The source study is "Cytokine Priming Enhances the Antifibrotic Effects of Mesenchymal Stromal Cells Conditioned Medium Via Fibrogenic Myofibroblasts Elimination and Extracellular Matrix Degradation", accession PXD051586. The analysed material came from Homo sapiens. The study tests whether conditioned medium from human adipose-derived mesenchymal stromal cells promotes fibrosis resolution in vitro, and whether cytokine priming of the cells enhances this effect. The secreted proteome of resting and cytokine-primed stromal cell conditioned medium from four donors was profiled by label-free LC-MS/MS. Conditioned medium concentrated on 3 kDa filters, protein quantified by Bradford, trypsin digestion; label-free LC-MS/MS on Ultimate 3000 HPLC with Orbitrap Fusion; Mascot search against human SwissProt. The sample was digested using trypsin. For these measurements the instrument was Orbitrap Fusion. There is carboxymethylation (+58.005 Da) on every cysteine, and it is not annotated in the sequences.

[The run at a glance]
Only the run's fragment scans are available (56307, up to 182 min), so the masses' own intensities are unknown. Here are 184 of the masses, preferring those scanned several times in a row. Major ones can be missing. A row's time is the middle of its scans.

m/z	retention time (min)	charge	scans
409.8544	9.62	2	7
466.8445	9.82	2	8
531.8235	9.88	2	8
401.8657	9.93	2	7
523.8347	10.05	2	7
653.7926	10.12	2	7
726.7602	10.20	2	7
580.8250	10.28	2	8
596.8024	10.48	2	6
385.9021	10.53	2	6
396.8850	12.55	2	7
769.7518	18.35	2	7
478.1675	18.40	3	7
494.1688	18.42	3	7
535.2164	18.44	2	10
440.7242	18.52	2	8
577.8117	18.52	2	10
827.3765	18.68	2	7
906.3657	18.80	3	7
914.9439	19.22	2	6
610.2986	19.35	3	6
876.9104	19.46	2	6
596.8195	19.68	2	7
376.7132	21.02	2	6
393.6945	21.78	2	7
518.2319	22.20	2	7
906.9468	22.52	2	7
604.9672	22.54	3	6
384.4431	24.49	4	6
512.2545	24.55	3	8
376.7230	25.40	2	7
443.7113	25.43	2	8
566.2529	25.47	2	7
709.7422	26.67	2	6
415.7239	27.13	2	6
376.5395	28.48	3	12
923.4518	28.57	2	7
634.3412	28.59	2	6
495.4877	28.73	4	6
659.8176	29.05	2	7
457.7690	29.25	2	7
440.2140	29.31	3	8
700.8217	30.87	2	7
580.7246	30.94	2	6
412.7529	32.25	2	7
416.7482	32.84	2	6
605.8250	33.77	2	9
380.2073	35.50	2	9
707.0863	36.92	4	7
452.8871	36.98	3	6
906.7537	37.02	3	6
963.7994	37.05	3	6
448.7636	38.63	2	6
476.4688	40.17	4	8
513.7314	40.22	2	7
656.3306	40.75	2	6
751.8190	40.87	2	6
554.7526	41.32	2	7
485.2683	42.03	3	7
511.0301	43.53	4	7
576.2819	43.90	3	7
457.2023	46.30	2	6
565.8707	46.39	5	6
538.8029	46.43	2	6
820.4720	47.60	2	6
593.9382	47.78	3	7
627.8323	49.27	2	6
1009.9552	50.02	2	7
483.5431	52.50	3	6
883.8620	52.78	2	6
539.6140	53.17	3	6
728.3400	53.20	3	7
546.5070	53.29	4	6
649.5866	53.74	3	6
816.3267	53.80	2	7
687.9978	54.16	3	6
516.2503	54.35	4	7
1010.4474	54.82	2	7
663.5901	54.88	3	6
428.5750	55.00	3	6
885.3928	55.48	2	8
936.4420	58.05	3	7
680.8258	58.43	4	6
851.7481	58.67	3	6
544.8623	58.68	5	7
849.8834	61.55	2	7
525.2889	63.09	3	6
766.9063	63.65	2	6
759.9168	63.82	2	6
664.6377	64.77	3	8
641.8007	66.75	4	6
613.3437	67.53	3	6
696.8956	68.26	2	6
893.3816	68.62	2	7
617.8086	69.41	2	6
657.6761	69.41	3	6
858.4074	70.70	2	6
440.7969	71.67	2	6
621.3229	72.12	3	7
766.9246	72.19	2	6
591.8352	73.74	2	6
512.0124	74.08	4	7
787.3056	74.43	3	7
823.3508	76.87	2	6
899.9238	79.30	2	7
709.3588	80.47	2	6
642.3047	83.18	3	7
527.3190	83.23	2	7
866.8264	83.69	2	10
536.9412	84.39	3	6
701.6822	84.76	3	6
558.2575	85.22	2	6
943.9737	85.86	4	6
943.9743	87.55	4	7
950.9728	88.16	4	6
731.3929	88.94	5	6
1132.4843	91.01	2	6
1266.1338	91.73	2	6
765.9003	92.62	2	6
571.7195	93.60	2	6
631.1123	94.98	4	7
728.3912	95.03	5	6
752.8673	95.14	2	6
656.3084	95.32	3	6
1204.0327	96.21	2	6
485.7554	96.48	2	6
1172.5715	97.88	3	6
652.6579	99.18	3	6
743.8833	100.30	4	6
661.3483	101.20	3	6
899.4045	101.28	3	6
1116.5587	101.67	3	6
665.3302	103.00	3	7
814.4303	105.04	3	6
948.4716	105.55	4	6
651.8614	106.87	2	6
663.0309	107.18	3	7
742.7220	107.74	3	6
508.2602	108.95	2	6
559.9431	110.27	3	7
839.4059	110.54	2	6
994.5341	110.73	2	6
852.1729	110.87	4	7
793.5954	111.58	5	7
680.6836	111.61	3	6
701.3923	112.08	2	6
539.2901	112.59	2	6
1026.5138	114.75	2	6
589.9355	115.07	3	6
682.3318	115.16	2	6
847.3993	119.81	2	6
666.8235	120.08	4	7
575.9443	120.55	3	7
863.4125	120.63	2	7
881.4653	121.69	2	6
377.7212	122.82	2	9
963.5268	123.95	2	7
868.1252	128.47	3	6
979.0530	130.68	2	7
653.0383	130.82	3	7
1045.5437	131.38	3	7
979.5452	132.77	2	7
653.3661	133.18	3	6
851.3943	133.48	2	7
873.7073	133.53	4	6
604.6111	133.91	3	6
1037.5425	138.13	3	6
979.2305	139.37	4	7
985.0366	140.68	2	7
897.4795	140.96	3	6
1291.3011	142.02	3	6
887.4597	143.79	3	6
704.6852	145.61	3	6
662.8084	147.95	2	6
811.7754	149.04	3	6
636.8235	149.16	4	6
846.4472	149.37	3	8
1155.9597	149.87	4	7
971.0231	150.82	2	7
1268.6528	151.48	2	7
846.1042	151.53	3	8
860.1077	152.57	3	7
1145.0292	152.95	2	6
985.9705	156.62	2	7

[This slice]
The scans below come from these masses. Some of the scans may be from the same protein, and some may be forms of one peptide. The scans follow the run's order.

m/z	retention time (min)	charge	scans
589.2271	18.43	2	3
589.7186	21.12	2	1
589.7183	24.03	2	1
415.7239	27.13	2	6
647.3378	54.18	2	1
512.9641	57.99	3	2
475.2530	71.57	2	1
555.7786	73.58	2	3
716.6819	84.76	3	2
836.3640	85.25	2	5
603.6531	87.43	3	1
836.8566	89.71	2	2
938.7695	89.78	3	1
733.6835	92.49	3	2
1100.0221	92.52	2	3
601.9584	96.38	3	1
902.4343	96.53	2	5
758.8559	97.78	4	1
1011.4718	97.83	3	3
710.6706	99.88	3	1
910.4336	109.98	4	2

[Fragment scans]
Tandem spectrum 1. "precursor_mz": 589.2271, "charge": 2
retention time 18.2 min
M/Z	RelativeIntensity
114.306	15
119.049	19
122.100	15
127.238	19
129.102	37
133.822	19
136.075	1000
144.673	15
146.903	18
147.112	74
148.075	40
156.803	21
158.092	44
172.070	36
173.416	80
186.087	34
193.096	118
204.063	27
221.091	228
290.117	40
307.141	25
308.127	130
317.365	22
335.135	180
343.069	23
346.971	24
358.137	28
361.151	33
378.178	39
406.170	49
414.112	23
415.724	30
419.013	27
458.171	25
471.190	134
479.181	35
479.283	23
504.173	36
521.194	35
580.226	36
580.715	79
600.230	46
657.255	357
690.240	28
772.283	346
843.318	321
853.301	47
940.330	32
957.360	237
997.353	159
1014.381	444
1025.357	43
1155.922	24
Peak labels: 147.112: y1, 308.127: y2, 471.190: y3, 600.230: y4, 657.255: y5, 772.283: y6, 843.318: y7, 957.360: y8, 479.181: y8(2+), 1014.381: y9, 221.091: b2, 335.135: b3, 406.170: b4, 521.194: b5, 129.102: y1-18, 290.117: y2-18, 940.330: y8-17, 997.353: y9-17, 504.173: b5-17, 690.240: b7-17, 853.301: b8-17, 193.096: a2, 307.141: a3, 378.178: a4, 580.226: parent-18(2+), 580.715: parent-17(2+), 158.092: internal NA-28, 172.070: internal GN, 186.087: internal NA, 358.137: internal GNAD, 136.075: imm Y
Rank 1: YGNADGEYCK
Estimated confidence: 0.99
Source protein: 72 kDa type IV collagenase (MMP2, P08253)

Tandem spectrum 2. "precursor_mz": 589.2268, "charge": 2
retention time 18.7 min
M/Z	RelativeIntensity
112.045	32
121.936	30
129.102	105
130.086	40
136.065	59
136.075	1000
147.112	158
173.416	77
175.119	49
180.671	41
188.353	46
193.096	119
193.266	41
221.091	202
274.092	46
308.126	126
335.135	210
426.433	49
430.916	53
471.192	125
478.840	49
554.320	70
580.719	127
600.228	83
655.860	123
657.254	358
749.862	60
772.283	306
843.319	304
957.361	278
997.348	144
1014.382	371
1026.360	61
The same precursor as scan 1 and at about the same time. The peaks in common include scan 1's y2, y3, y4, y5, y6, y7, y8 and y9.
Peak labels: 147.112: y1, 308.126: y2, 471.192: y3, 600.228: y4, 657.254: y5, 772.283: y6, 843.319: y7, 957.361: y8, 1014.382: y9, 221.091: b2, 335.135: b3, 129.102: y1-18, 130.086: y1-17, 997.348: y9-17, 193.096: a2, 580.719: parent-17(2+), 136.075: imm Y
Rank 1: YGNADGEYCK
Estimated confidence: 0.99
Source protein: 72 kDa type IV collagenase (MMP2, P08253)

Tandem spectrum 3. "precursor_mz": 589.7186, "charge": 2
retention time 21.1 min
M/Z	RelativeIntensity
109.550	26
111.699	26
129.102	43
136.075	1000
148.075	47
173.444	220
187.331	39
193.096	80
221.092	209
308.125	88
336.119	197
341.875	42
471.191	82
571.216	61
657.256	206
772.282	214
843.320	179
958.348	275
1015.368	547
Compared with scan 1, the neutral mass is about 0.98 Da heavier. Recurring here: scan 1's b2, y2, y3, y5, y6 and y7. Moved by the same mass: scan 1's b3 to 336.119, y8 to 958.348, y9 to 1015.368.
Peak labels: 308.125: y2, 471.191: y3, 657.256: y5, 772.282: y6, 843.320: y7, 958.348: y8, 1015.368: y9, 221.092: b2, 336.119: b3, 129.102: y1-18, 193.096: a2, 136.075: imm Y
Rank 1: YGN(+0.98)ADGEYCK
Estimated confidence: 0.99
Source protein: 72 kDa type IV collagenase (MMP2, P08253)

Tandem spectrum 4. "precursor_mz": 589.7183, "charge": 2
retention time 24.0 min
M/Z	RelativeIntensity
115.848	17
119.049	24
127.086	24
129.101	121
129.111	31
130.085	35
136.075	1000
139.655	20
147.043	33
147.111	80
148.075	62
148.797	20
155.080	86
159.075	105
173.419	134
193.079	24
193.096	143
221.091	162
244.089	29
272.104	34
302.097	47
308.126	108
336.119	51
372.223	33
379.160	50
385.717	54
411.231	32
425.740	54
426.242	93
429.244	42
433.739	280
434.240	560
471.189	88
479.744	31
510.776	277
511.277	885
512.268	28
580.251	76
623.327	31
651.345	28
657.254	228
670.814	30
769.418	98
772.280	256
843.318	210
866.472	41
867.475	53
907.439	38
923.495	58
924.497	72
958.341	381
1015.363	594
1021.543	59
The same precursor as scan 3, but 3 min later. The peaks in common include scan 3's b3, y2, y3, y5, y6, y7, y8 and y9.
Peak labels: 147.111: y1, 308.126: y2, 471.189: y3, 657.254: y5, 772.280: y6, 843.318: y7, 958.341: y8, 1015.363: y9, 221.091: b2, 336.119: b3, 129.101: y1-18, 130.085: y1-17, 193.096: a2, 302.097: internal N(+0.98)AD, 136.075: imm Y
Rank 1: YGN(+0.98)ADGEYCK
Estimated confidence: 0.99
Source protein: 72 kDa type IV collagenase (MMP2, P08253)

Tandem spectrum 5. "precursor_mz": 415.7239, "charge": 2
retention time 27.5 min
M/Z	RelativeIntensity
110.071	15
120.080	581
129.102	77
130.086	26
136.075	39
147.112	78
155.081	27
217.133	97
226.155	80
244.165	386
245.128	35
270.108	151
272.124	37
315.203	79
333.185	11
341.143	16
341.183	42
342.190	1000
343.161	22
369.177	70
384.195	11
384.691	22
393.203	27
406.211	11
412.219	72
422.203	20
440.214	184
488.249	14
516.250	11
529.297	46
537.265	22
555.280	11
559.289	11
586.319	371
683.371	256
Peak labels: 147.112: y1, 244.165: y2, 315.203: y3, 529.297: y5, 586.319: y6, 683.371: y7, 342.190: y7(2+), 245.128: b2, 516.250: b5, 129.102: y1-18, 130.086: y1-17, 226.155: y2-18, 333.185: y7-18(2+), 217.133: a2, 488.249: a5, 155.081: internal PG, 270.108: internal PGD, 272.124: internal GDV, 343.161: internal GDVA, 369.177: internal PGDV, 440.214: internal PGDVA, 537.265: internal PGDVAP, 120.080: imm F
Rank 1: FPGDVAPK
Estimated confidence: 0.99
Source protein: 72 kDa type IV collagenase (MMP2, P08253)

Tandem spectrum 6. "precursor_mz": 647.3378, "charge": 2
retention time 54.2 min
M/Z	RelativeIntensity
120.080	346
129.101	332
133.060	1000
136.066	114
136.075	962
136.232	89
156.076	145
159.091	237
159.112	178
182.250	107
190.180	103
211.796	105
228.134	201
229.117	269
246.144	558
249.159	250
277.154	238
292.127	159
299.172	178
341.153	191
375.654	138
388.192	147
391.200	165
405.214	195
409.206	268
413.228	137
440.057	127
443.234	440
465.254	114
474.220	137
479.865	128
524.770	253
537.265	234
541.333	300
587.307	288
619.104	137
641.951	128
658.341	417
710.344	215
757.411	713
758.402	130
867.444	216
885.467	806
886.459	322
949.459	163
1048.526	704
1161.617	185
Peak labels: 133.060: y1, 246.144: y2, 409.206: y3, 537.265: y4, 474.220: b4, 587.307: b5, 658.341: b6, 757.411: b7, 885.467: b8, 443.234: b8(2+), 1048.526: b9, 524.770: b9(2+), 1161.617: b10, 228.134: y2-18, 229.117: y2-17, 391.200: y3-18, 867.444: b8-18, 249.159: internal YL-28, 277.154: internal YL, 292.127: internal QY, 299.172: internal AVQ, 405.214: internal QYL, 136.075: imm Y
Rank 1: TDKELAVQYLN
Estimated confidence: 0.99
Source protein: 72 kDa type IV collagenase (MMP2, P08253)

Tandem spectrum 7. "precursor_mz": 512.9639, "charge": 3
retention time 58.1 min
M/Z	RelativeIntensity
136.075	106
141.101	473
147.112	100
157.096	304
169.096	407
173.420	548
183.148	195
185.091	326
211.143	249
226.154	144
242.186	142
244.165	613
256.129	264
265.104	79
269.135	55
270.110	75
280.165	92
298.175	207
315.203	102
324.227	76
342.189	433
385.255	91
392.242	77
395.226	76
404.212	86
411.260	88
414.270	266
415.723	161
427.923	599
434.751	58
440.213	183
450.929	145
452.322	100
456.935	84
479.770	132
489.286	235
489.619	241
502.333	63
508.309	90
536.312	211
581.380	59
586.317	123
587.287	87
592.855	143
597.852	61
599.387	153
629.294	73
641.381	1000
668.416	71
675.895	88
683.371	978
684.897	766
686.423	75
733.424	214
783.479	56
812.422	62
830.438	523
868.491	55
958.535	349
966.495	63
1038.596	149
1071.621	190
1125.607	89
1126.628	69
Relative to scan 5, this peptide measures about 706.44 Da heavier. The peaks in common include that scan's y1, y2, y3, y6, y7 and y7(2+).
Peak labels: 147.112: y1, 244.165: y2, 315.203: y3, 414.270: y4, 586.317: y6, 683.371: y7, 342.189: y7(2+), 830.438: y8, 415.723: y8(2+), 958.535: y9, 479.770: y9(2+), 1071.621: y10, 536.312: y10(2+), 592.855: y11(2+), 641.381: y12(2+), 427.923: y12(3+), 684.897: y13(2+), 456.935: y13(3+), 733.424: y14(2+), 489.286: y14(3+), 169.096: b2, 256.129: b3, 226.154: y2-18, 298.175: y3-17, 812.422: y8-18, 675.895: y13-18(2+), 141.101: a2, 157.096: internal PS-28, 183.148: internal PI-28, 185.091: internal PS, 211.143: internal PI, 242.186: internal IK, 270.110: internal PGD, 324.227: internal PII, 395.226: internal PSPI, 411.260: internal SPII, 440.213: internal PGDVA, 452.322: internal PIIK, 508.309: internal PSPII, 599.387: internal PIIKF, 489.619: y14(3+) M+1
Rank 1: APSPIIKFPGDVAPK
Estimated confidence: 0.99
Source protein: 72 kDa type IV collagenase (MMP2, P08253)

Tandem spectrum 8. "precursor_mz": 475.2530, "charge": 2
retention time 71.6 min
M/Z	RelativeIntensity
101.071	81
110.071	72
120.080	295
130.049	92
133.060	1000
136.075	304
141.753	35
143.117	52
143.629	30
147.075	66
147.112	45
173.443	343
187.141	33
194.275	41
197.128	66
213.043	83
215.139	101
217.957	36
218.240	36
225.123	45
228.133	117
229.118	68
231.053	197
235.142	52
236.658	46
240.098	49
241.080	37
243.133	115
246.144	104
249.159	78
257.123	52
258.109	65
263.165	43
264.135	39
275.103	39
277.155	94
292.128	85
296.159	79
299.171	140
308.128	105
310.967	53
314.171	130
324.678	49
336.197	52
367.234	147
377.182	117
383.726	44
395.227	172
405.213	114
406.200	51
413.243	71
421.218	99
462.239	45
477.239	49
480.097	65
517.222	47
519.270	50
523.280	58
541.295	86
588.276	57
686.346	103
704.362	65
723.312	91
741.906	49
Relative to scan 6, this peptide measures about 344.17 Da lighter. The peaks in common include scan 6's y1 and y2. Shifted by that mass: scan 6's b5 to 243.133 (b2 here), b6 to 314.171 (b3 here), b7 to 413.243 (b4 here), b8 to 541.295 (b5 here), b9 to 704.362 (b6 here).
Peak labels: 133.060: y1, 246.144: y2, 243.133: b2, 314.171: b3, 413.243: b4, 541.295: b5, 704.362: b6, 228.133: y2-18, 229.118: y2-17, 225.123: b2-18, 296.159: b3-18, 395.227: b4-18, 523.280: b5-18, 686.346: b6-18, 215.139: a2, 299.171: internal AVQ, 405.213: internal QYL, 101.071: imm Q, 136.075: imm Y
Rank 1: ELAVQYLN
Estimated confidence: 0.99
Source protein: 72 kDa type IV collagenase (MMP2, P08253)

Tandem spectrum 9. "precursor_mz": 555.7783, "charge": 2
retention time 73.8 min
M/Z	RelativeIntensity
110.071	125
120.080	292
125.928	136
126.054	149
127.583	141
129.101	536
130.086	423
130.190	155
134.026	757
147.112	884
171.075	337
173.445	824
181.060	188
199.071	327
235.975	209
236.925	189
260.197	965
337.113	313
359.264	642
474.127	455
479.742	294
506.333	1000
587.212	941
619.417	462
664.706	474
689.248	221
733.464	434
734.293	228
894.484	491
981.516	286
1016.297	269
Peak labels: 147.112: y1, 260.197: y2, 359.264: y3, 506.333: y4, 619.417: y5, 733.464: y6, 894.484: y7, 981.516: y8, 129.101: y1-18, 130.086: y1-17, 199.071: b2-18, 474.127: b4-18, 587.212: b5-18, 734.293: b6-18, 120.080: imm F
Rank 1: ESCNLFVLK
Estimated confidence: 0.99
Source protein: 72 kDa type IV collagenase (MMP2, P08253)

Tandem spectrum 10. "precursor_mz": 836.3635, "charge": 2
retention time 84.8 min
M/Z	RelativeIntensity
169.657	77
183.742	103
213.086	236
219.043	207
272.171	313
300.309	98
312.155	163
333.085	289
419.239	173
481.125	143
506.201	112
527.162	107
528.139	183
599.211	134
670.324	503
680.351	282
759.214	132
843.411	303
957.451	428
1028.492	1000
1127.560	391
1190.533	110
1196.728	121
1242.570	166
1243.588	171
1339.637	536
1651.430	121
Peak labels: 272.171: y2, 419.239: y3, 680.351: y5, 843.411: y6, 957.451: y7, 1028.492: y8, 1127.560: y9, 1339.637: y11, 670.324: y11(2+), 219.043: b2, 333.085: b3, 528.139: b5-17, 213.086: internal PD, 312.155: internal PDV
Rank 1: CGNPDVANYNFFPR
Estimated confidence: 0.99
Source protein: 72 kDa type IV collagenase (MMP2, P08253)

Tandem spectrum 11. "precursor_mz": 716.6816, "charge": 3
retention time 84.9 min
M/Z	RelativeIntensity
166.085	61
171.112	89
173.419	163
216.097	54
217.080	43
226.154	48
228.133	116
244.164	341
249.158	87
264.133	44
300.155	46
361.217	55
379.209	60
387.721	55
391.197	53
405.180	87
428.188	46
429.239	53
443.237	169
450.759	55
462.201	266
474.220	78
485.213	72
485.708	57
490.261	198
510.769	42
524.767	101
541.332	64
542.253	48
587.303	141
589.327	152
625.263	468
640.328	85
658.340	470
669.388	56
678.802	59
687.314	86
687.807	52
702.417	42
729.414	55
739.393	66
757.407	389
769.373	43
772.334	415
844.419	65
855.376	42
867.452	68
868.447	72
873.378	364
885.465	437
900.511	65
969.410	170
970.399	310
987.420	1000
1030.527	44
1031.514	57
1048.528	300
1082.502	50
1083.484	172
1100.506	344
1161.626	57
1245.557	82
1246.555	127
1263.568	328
Relative to scan 6, the neutral mass is about 854.36 Da heavier. The peaks in common include that scan's b4, b5, b6, b7, b8, b8(2+), b9 and b9(2+). Shifted by that mass: scan 6's y1 to 987.420 (y8 here), y2 to 1100.506 (y9 here), y3 to 1263.568 (y10 here).
Peak labels: 244.164: y2, 405.180: y3, 462.201: y4, 625.263: y5, 772.334: y6, 873.378: y7, 987.420: y8, 1100.506: y9, 1263.568: y10, 217.080: b2, 474.220: b4, 587.303: b5, 658.340: b6, 757.407: b7, 379.209: b7(2+), 885.465: b8, 443.237: b8(2+), 1048.528: b9, 524.767: b9(2+), 226.154: y2-18, 855.376: y7-18, 428.188: y7-18(2+), 969.410: y8-18, 970.399: y8-17, 485.213: y8-18(2+), 1082.502: y9-18, 1083.484: y9-17, 1245.557: y10-18, 687.314: y11-18(2+), 687.807: y11-17(2+), 640.328: b6-18, 739.393: b7-18, 867.452: b8-18, 868.447: b8-17, 1030.527: b9-18, 729.414: a7, 171.112: internal AV, 216.097: internal NT, 228.133: internal VQ, 391.197: internal VQY
Rank 1: TDKELAVQYLNTFYGCPK
Estimated confidence: 0.99
Source protein: 72 kDa type IV collagenase (MMP2, P08253)

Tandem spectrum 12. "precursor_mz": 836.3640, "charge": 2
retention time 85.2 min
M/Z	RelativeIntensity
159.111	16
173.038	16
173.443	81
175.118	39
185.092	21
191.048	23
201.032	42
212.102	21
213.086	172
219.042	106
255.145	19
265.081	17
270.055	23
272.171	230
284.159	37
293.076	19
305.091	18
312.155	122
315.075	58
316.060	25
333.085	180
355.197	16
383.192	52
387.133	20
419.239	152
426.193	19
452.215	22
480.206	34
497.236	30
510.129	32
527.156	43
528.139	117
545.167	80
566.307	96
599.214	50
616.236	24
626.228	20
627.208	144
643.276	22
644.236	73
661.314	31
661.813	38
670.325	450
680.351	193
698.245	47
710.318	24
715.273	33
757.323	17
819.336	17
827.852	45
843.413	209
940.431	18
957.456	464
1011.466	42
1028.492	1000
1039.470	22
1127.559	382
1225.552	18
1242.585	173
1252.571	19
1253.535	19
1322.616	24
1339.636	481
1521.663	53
The same precursor as scan 10 and at about the same time. The peaks in common include that scan's y3, y5, y6, y7, y8, y9, y11 and y11(2+).
Peak labels: 175.118: y1, 272.171: y2, 419.239: y3, 566.307: y4, 680.351: y5, 843.413: y6, 957.456: y7, 1028.492: y8, 1127.559: y9, 1242.585: y10, 1339.636: y11, 670.325: y11(2+), 219.042: b2, 333.085: b3, 545.167: b5, 644.236: b6, 715.273: b7, 255.145: y2-17, 940.431: y7-17, 1011.466: y8-17, 1225.552: y10-17, 1322.616: y11-17, 661.314: y11-18(2+), 661.813: y11-17(2+), 201.032: b2-18, 315.075: b3-18, 316.060: b3-17, 527.156: b5-18, 528.139: b5-17, 626.228: b6-18, 627.208: b6-17, 698.245: b7-17, 191.048: a2, 305.091: a3, 616.236: a6, 827.852: parent-17(2+), 185.092: internal PD-28, 212.102: internal NP, 213.086: internal PD, 312.155: internal PDV, 383.192: internal PDVA, 497.236: internal PDVAN
Rank 1: CGNPDVANYNFFPR
Estimated confidence: 0.99
Source protein: 72 kDa type IV collagenase (MMP2, P08253)

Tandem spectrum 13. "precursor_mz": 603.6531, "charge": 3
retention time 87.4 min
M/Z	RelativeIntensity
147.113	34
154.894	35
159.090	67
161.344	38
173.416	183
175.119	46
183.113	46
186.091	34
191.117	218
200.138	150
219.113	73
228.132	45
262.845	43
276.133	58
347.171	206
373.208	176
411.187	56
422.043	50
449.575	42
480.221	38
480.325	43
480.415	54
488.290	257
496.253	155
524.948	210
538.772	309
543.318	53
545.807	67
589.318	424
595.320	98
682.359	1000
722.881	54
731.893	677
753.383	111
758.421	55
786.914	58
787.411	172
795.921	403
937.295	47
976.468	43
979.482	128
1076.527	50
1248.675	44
Peak labels: 175.119: y1, 488.290: y8(2+), 545.807: y9(2+), 589.318: y10(2+), 682.359: y11(2+), 731.893: y12(2+), 795.921: y13(2+), 219.113: b2, 347.171: b3, 722.881: y12-18(2+), 786.914: y13-18(2+), 787.411: y13-17(2+), 191.117: a2, 200.138: internal QV-28, 228.132: internal QV, 276.133: internal FQ, 159.090: imm W
Rank 1: AFQVWSDVTPLRFSR
Estimated confidence: 0.99
Source protein: 72 kDa type IV collagenase (MMP2, P08253)

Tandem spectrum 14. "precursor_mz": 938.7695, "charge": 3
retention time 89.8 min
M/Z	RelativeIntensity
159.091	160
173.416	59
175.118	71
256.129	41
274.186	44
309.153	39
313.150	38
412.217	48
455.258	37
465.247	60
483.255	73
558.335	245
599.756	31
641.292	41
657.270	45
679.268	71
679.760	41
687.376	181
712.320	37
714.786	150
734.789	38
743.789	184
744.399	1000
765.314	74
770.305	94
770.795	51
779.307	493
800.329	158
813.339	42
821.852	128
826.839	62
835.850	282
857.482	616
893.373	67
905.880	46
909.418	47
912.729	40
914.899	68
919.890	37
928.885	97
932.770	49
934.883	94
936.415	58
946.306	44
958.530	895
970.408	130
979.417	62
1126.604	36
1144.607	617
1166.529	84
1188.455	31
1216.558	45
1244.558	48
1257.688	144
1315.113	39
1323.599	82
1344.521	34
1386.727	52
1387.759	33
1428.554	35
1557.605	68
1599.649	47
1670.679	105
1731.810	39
Peak labels: 175.118: y1, 274.186: y2, 558.335: y5, 687.376: y6, 744.399: y7, 857.482: y8, 958.530: y9, 1144.607: y10, 1257.688: y11, 1386.727: y12, 1731.810: y15, 1166.529: y21(2+), 1244.558: y23(2+), 1323.599: y25(2+), 483.255: b6, 712.320: b9, 936.415: b11, 599.756: b13(2+), 657.270: b14(2+), 1428.554: b15, 714.786: b15(2+), 1557.605: b16, 779.307: b16(2+), 1670.679: b17, 835.850: b17(2+), 928.885: b18(2+), 979.417: b19(2+), 1126.604: y10-18, 309.153: b4-18, 465.247: b6-18, 770.305: b16-18(2+), 826.839: b17-18(2+), 919.890: b18-18(2+), 970.408: b19-18(2+), 455.258: a6, 932.770: parent-18(3+), 256.129: internal PGT, 313.150: internal PGTG, 412.217: internal PGTGV, 159.091: imm W
Rank 1: APGTGVGGDSHFDDDELWTLGEGQVVR
Estimated confidence: 0.99
Source protein: 72 kDa type IV collagenase (MMP2, P08253)

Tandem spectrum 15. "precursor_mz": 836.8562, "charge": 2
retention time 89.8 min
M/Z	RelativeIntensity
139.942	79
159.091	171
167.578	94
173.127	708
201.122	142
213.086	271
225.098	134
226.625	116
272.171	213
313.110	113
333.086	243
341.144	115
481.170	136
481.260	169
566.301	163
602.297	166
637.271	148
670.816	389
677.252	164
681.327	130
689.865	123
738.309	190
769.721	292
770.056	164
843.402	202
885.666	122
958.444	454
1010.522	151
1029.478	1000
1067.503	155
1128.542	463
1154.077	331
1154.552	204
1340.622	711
Against scan 12, the neutral mass is about 0.98 Da heavier. Recurring here: scan 12's b3, y2 and y4. Shifted by that mass: that scan's y5 to 681.327, y7 to 958.444, y8 to 1029.478, y9 to 1128.542, y11 to 1340.622.
Peak labels: 272.171: y2, 566.301: y4, 681.327: y5, 958.444: y7, 1029.478: y8, 1128.542: y9, 1340.622: y11, 670.816: y11(2+), 333.086: b3, 213.086: internal PD
Rank 1: CGNPDVANYN(+0.98)FFPR
Estimated confidence: 0.70
Other candidates: CGNPDVAN(+0.98)YNFFPR (prob. 0.30)
Source protein: 72 kDa type IV collagenase (MMP2, P08253)

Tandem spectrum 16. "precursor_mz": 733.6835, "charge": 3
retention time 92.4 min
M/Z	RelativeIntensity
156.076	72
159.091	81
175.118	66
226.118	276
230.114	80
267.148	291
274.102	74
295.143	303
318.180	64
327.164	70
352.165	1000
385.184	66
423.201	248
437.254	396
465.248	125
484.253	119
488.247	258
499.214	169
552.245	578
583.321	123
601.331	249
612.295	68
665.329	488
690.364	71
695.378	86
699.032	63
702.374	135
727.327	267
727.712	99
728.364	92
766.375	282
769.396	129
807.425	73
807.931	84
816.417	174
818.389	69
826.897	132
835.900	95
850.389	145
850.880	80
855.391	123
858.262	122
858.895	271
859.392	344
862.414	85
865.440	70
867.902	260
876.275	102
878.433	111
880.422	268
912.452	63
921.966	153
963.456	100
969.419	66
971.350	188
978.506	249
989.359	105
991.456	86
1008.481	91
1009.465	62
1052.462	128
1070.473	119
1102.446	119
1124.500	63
Peak labels: 175.118: y1, 423.201: y3, 552.245: y4, 665.329: y5, 766.375: y6, 880.422: y7, 1008.481: y8, 867.902: y15(2+), 295.143: b2, 352.165: b3, 465.248: b4, 690.364: b6, 963.456: b9, 488.247: y4-64, 601.331: y5-64, 702.374: y6-64, 816.417: y7-64, 862.414: y7-18, 991.456: y8-17, 835.900: y15-64(2+), 858.895: y15-18(2+), 859.392: y15-17(2+), 267.148: a2, 437.254: a4, 226.118: internal PQ, 230.114: internal QT, 274.102: internal TGD, 318.180: internal FGL, 327.164: internal PQT, 499.214: internal PQTGD, 612.295: internal PQTGDL
Rank 1: FFGLPQTGDLDQNTIETM(+15.99)R
Estimated confidence: 0.99
Source protein: 72 kDa type IV collagenase (MMP2, P08253)

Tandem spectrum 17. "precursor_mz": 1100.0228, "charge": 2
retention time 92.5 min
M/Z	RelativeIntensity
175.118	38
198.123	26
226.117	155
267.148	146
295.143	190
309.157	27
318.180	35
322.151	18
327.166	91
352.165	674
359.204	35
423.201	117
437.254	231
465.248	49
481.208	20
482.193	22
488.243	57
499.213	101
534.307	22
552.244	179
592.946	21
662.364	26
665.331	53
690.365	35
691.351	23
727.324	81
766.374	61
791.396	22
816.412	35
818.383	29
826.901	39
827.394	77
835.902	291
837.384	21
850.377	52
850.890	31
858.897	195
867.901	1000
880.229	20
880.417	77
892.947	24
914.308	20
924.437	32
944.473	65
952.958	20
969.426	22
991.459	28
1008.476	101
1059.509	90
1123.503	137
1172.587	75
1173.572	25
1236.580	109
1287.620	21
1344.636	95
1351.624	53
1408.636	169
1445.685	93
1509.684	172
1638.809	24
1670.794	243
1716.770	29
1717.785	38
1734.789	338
The same neutral mass as scan 16, in a different charge state and at about the same time. The peaks in common include that scan's y1, y3, y4, y5, y6, y7, y8 and y15(2+).
Peak labels: 175.118: y1, 322.151: y2, 423.201: y3, 552.244: y4, 665.331: y5, 766.374: y6, 880.417: y7, 1008.476: y8, 1123.503: y9, 1236.580: y10, 1351.624: y11, 1408.636: y12, 1509.684: y13, 1734.789: y15, 867.901: y15(2+), 924.437: y16(2+), 952.958: y17(2+), 295.143: b2, 352.165: b3, 465.248: b4, 690.365: b6, 359.204: y3-64, 488.243: y4-64, 944.473: y8-64, 991.459: y8-17, 1172.587: y10-64, 1287.620: y11-64, 1344.636: y12-64, 1445.685: y13-64, 1670.794: y15-64, 1716.770: y15-18, 1717.785: y15-17, 835.902: y15-64(2+), 858.897: y15-18(2+), 1059.509: b10-17, 267.148: a2, 437.254: a4, 662.364: a6, 198.123: internal PQ-28, 226.117: internal PQ, 309.157: internal PQT-18, 318.180: internal FGL, 327.166: internal PQT, 499.213: internal PQTGD
Rank 1: FFGLPQTGDLDQNTIETM(+15.99)R
Estimated confidence: 0.99
Source protein: 72 kDa type IV collagenase (MMP2, P08253)

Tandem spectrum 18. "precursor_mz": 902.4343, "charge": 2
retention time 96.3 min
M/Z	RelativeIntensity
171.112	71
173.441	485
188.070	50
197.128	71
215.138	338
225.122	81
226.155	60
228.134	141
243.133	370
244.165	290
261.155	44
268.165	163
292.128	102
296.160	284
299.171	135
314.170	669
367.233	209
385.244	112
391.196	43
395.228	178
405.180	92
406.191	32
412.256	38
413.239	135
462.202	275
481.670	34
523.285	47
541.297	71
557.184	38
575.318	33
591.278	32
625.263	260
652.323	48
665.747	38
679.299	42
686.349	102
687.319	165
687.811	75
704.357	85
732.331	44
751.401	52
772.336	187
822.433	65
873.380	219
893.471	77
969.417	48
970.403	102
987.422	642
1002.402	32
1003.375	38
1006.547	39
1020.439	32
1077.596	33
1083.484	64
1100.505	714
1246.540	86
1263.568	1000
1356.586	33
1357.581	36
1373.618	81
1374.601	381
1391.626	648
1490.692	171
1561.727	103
Against scan 11, this peptide measures about 344.17 Da lighter. Recurring here: that scan's y3, y4, y5, y6, y7, y8, y9 and y10. Moved by the same mass: scan 11's b5 to 243.133 (b2 here), b6 to 314.170 (b3 here), b7 to 413.239 (b4 here), b8 to 541.297 (b5 here), b9 to 704.357 (b6 here).
Peak labels: 244.165: y2, 405.180: y3, 462.202: y4, 625.263: y5, 772.336: y6, 873.380: y7, 987.422: y8, 1100.505: y9, 1263.568: y10, 1391.626: y11, 1490.692: y12, 1561.727: y13, 243.133: b2, 314.170: b3, 413.239: b4, 541.297: b5, 704.357: b6, 226.155: y2-18, 969.417: y8-18, 970.403: y8-17, 1083.484: y9-17, 1246.540: y10-17, 1373.618: y11-18, 1374.601: y11-17, 225.122: b2-18, 296.160: b3-18, 395.228: b4-18, 523.285: b5-18, 686.349: b6-18, 215.138: a2, 385.244: a4, 171.112: internal AV, 228.134: internal VQ, 292.128: internal QY, 299.171: internal AVQ, 391.196: internal VQY, 412.256: internal LAVQ
Rank 1: ELAVQYLNTFYGCPK
Estimated confidence: 0.99
Source protein: 72 kDa type IV collagenase (MMP2, P08253)

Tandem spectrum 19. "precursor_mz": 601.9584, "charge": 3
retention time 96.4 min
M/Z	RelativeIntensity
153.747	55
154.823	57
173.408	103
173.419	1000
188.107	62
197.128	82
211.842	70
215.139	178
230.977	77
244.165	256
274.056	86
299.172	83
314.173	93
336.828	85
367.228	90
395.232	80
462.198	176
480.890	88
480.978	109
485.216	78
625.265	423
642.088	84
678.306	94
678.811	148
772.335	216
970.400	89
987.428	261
Same neutral mass as scan 18, in a different charge state and at about the same time. Recurring here: scan 18's b3, y2, y4, y5, y6 and y8.
Peak labels: 244.165: y2, 462.198: y4, 625.265: y5, 772.335: y6, 987.428: y8, 314.173: b3, 970.400: y8-17, 485.216: y8-18(2+), 395.232: b4-18, 215.139: a2, 299.172: internal AVQ
Rank 1: ELAVQYLNTFYGCPK
Estimated confidence: 0.90
Source protein: 72 kDa type IV collagenase (MMP2, P08253)

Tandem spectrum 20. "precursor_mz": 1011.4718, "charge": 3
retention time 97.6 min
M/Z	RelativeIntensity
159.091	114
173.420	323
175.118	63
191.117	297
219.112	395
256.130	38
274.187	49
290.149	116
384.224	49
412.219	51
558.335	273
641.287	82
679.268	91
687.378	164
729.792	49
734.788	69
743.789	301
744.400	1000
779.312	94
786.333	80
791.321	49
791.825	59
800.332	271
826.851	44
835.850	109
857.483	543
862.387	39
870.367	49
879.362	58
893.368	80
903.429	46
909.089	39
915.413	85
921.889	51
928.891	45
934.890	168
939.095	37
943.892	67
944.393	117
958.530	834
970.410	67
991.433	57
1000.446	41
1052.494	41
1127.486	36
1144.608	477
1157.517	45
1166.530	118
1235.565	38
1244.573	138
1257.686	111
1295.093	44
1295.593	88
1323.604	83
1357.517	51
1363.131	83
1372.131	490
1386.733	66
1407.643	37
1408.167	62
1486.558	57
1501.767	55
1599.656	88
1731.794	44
Compared with scan 14, this peptide measures about 218.11 Da heavier. The peaks in common include that scan's y8, y9, y10, y11, y12, y21(2+), y23(2+) and y25(2+).
Peak labels: 175.118: y1, 274.187: y2, 558.335: y5, 687.378: y6, 744.400: y7, 857.483: y8, 958.530: y9, 1144.608: y10, 1257.686: y11, 1386.733: y12, 1501.767: y13, 1166.530: y21(2+), 1244.573: y23(2+), 1295.093: y24(2+), 1323.604: y25(2+), 1372.131: y26(2+), 1407.643: y27(2+), 219.112: b2, 290.149: b3, 1157.517: y21-18(2+), 1235.565: y23-18(2+), 1363.131: y26-18(2+), 879.362: b18-18(2+), 191.117: a2, 256.130: internal PGT, 384.224: internal GQVV, 412.219: internal PGTGV, 159.091: imm W, 1295.593: y24(2+) M+1
Rank 1: AFAPGTGVGGDSHFDDDELWTLGEGQVVR
Estimated confidence: 0.99
Source protein: 72 kDa type IV collagenase (MMP2, P08253)

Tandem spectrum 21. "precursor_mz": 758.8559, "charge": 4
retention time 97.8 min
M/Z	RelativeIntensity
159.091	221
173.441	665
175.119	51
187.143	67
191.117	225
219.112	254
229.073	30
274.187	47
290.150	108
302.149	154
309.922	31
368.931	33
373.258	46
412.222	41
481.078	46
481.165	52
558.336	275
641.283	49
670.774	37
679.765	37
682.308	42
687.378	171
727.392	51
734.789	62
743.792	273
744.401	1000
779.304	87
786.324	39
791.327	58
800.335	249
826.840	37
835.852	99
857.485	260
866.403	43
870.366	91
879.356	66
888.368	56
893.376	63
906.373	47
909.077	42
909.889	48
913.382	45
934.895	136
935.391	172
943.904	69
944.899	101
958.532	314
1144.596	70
Same neutral mass as scan 20, at another charge and at about the same time. The peaks in common include that scan's y1, y2, y5, y6, y7, y8, y9 and y10.
Peak labels: 175.119: y1, 274.187: y2, 373.258: y3, 558.336: y5, 687.378: y6, 744.401: y7, 857.485: y8, 958.532: y9, 1144.596: y10, 866.403: y15(2+), 219.112: b2, 290.150: b3, 888.368: b18(2+), 944.899: b19(2+), 879.356: b18-18(2+), 191.117: a2, 159.091: imm W
Rank 1: AFAPGTGVGGDSHFDDDELWTLGEGQVVR
Estimated confidence: 0.90
Source protein: 72 kDa type IV collagenase (MMP2, P08253)

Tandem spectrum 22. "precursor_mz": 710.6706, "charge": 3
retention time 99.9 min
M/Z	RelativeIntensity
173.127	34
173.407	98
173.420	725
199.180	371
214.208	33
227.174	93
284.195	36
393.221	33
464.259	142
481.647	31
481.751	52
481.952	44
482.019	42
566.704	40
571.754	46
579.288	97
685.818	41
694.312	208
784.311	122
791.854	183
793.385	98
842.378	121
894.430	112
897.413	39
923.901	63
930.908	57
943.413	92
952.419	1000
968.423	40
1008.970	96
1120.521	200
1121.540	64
Peak labels: 393.221: y3, 464.259: y4, 579.288: y5, 694.312: y6, 793.385: y7, 894.430: y8, 1120.521: y10, 685.818: y12(2+), 791.854: y14(2+), 842.378: y15(2+), 923.901: y16(2+), 952.419: y17(2+), 1008.970: y18(2+), 227.174: b2, 284.195: b3, 943.413: y17-18(2+), 199.180: a2
Rank 1: IIGYTPDLDPETVDDAFAR and a sodium ion in place of a proton (+21.982 Da), position not fixed by the fragments
Estimated confidence: 0.90
Source protein: 72 kDa type IV collagenase (MMP2, P08253)

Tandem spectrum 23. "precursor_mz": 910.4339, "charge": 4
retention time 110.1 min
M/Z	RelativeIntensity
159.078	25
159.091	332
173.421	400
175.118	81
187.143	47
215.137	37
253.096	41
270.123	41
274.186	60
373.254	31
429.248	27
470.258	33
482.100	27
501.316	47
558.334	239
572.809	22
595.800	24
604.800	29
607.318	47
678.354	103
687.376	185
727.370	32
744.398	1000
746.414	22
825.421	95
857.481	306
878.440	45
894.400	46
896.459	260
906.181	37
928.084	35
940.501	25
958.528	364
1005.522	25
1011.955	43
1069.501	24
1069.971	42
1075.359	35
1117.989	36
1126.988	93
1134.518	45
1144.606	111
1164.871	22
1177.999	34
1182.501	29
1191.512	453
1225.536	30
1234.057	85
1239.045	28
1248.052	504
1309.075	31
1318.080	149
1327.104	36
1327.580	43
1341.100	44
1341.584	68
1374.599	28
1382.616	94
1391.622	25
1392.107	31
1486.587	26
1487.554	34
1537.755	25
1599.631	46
Relative to scan 21, this peptide measures about 606.31 Da heavier. Recurring here: scan 21's y2, y3, y5, y6, y7, y8, y9 and y10. Shifted by that mass, divided by the ion's charge: that scan's b2 to 825.421 (b8 here), b3 to 896.459 (b9 here), b18(2+) to 1191.512 (b24(2+) here), b19(2+) to 1248.052 (b25(2+) here).
Peak labels: 175.118: y1, 274.186: y2, 373.254: y3, 501.316: y4, 558.334: y5, 687.376: y6, 744.398: y7, 857.481: y8, 429.248: y8(2+), 958.528: y9, 1144.606: y10, 572.809: y10(2+), 470.258: b5, 607.318: b6, 678.354: b7, 825.421: b8, 896.459: b9, 604.800: b13(2+), 1011.955: b21(2+), 1126.988: b23(2+), 1191.512: b24(2+), 1248.052: b25(2+), 1341.100: b26(2+), 894.400: b26(3+), 1391.622: b27(2+), 928.084: b27(3+), 727.370: y7-17, 878.440: b9-18, 595.800: b13-18(2+), 1117.989: b23-18(2+), 1182.501: b24-18(2+), 1239.045: b25-18(2+), 1382.616: b27-18(2+), 906.181: parent-17(4+), 159.078: internal GT, 187.143: internal TL-28, 215.137: internal TL, 159.091: imm W
Rank 1: DGLLAHAFAPGTGVGGDSHFDDDELWTLGEGQVVR
Estimated confidence: 0.99
Source protein: 72 kDa type IV collagenase (MMP2, P08253)

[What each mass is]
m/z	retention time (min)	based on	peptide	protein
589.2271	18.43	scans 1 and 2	YGNADGEYCK	MMP2
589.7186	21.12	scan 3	YGN(+0.98)ADGEYCK	MMP2
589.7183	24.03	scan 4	YGN(+0.98)ADGEYCK	MMP2
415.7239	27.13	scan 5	FPGDVAPK	MMP2
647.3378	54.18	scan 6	TDKELAVQYLN	MMP2
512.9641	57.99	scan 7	APSPIIKFPGDVAPK	MMP2
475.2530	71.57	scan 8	ELAVQYLN	MMP2
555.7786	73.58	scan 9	ESCNLFVLK	MMP2
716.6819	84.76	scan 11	TDKELAVQYLNTFYGCPK	MMP2
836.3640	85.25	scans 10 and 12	CGNPDVANYNFFPR	MMP2
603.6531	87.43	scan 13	AFQVWSDVTPLRFSR	MMP2
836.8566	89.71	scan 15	CGNPDVANYN(+0.98)FFPR (site uncertain)	MMP2
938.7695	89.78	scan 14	APGTGVGGDSHFDDDELWTLGEGQVVR	MMP2
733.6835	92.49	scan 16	FFGLPQTGDLDQNTIETM(+15.99)R	MMP2
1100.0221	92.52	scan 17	FFGLPQTGDLDQNTIETM(+15.99)R	MMP2
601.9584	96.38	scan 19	ELAVQYLNTFYGCPK	MMP2
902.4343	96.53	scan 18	ELAVQYLNTFYGCPK	MMP2
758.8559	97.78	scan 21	AFAPGTGVGGDSHFDDDELWTLGEGQVVR	MMP2
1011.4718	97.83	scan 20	AFAPGTGVGGDSHFDDDELWTLGEGQVVR	MMP2
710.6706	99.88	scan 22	IIGYTPDLDPETVDDAFAR plus a sodium ion in place of a proton (+21.982 Da), site not determined	MMP2
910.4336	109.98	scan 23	DGLLAHAFAPGTGVGGDSHFDDDELWTLGEGQVVR	MMP2

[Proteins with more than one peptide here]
- Scans 1, 2, 3, 4, 5, 6, 7, 8, 9, 10, 11, 12, 13, 14, 15, 16, 17, 18, 19, 20, 21, 22 and 23: 15 peptides of 72 kDa type IV collagenase (MMP2, P08253). These scans cover residues 30-71, 80-98, 102-115, 128-161, 188-222 and 225-234 of its 660 residues.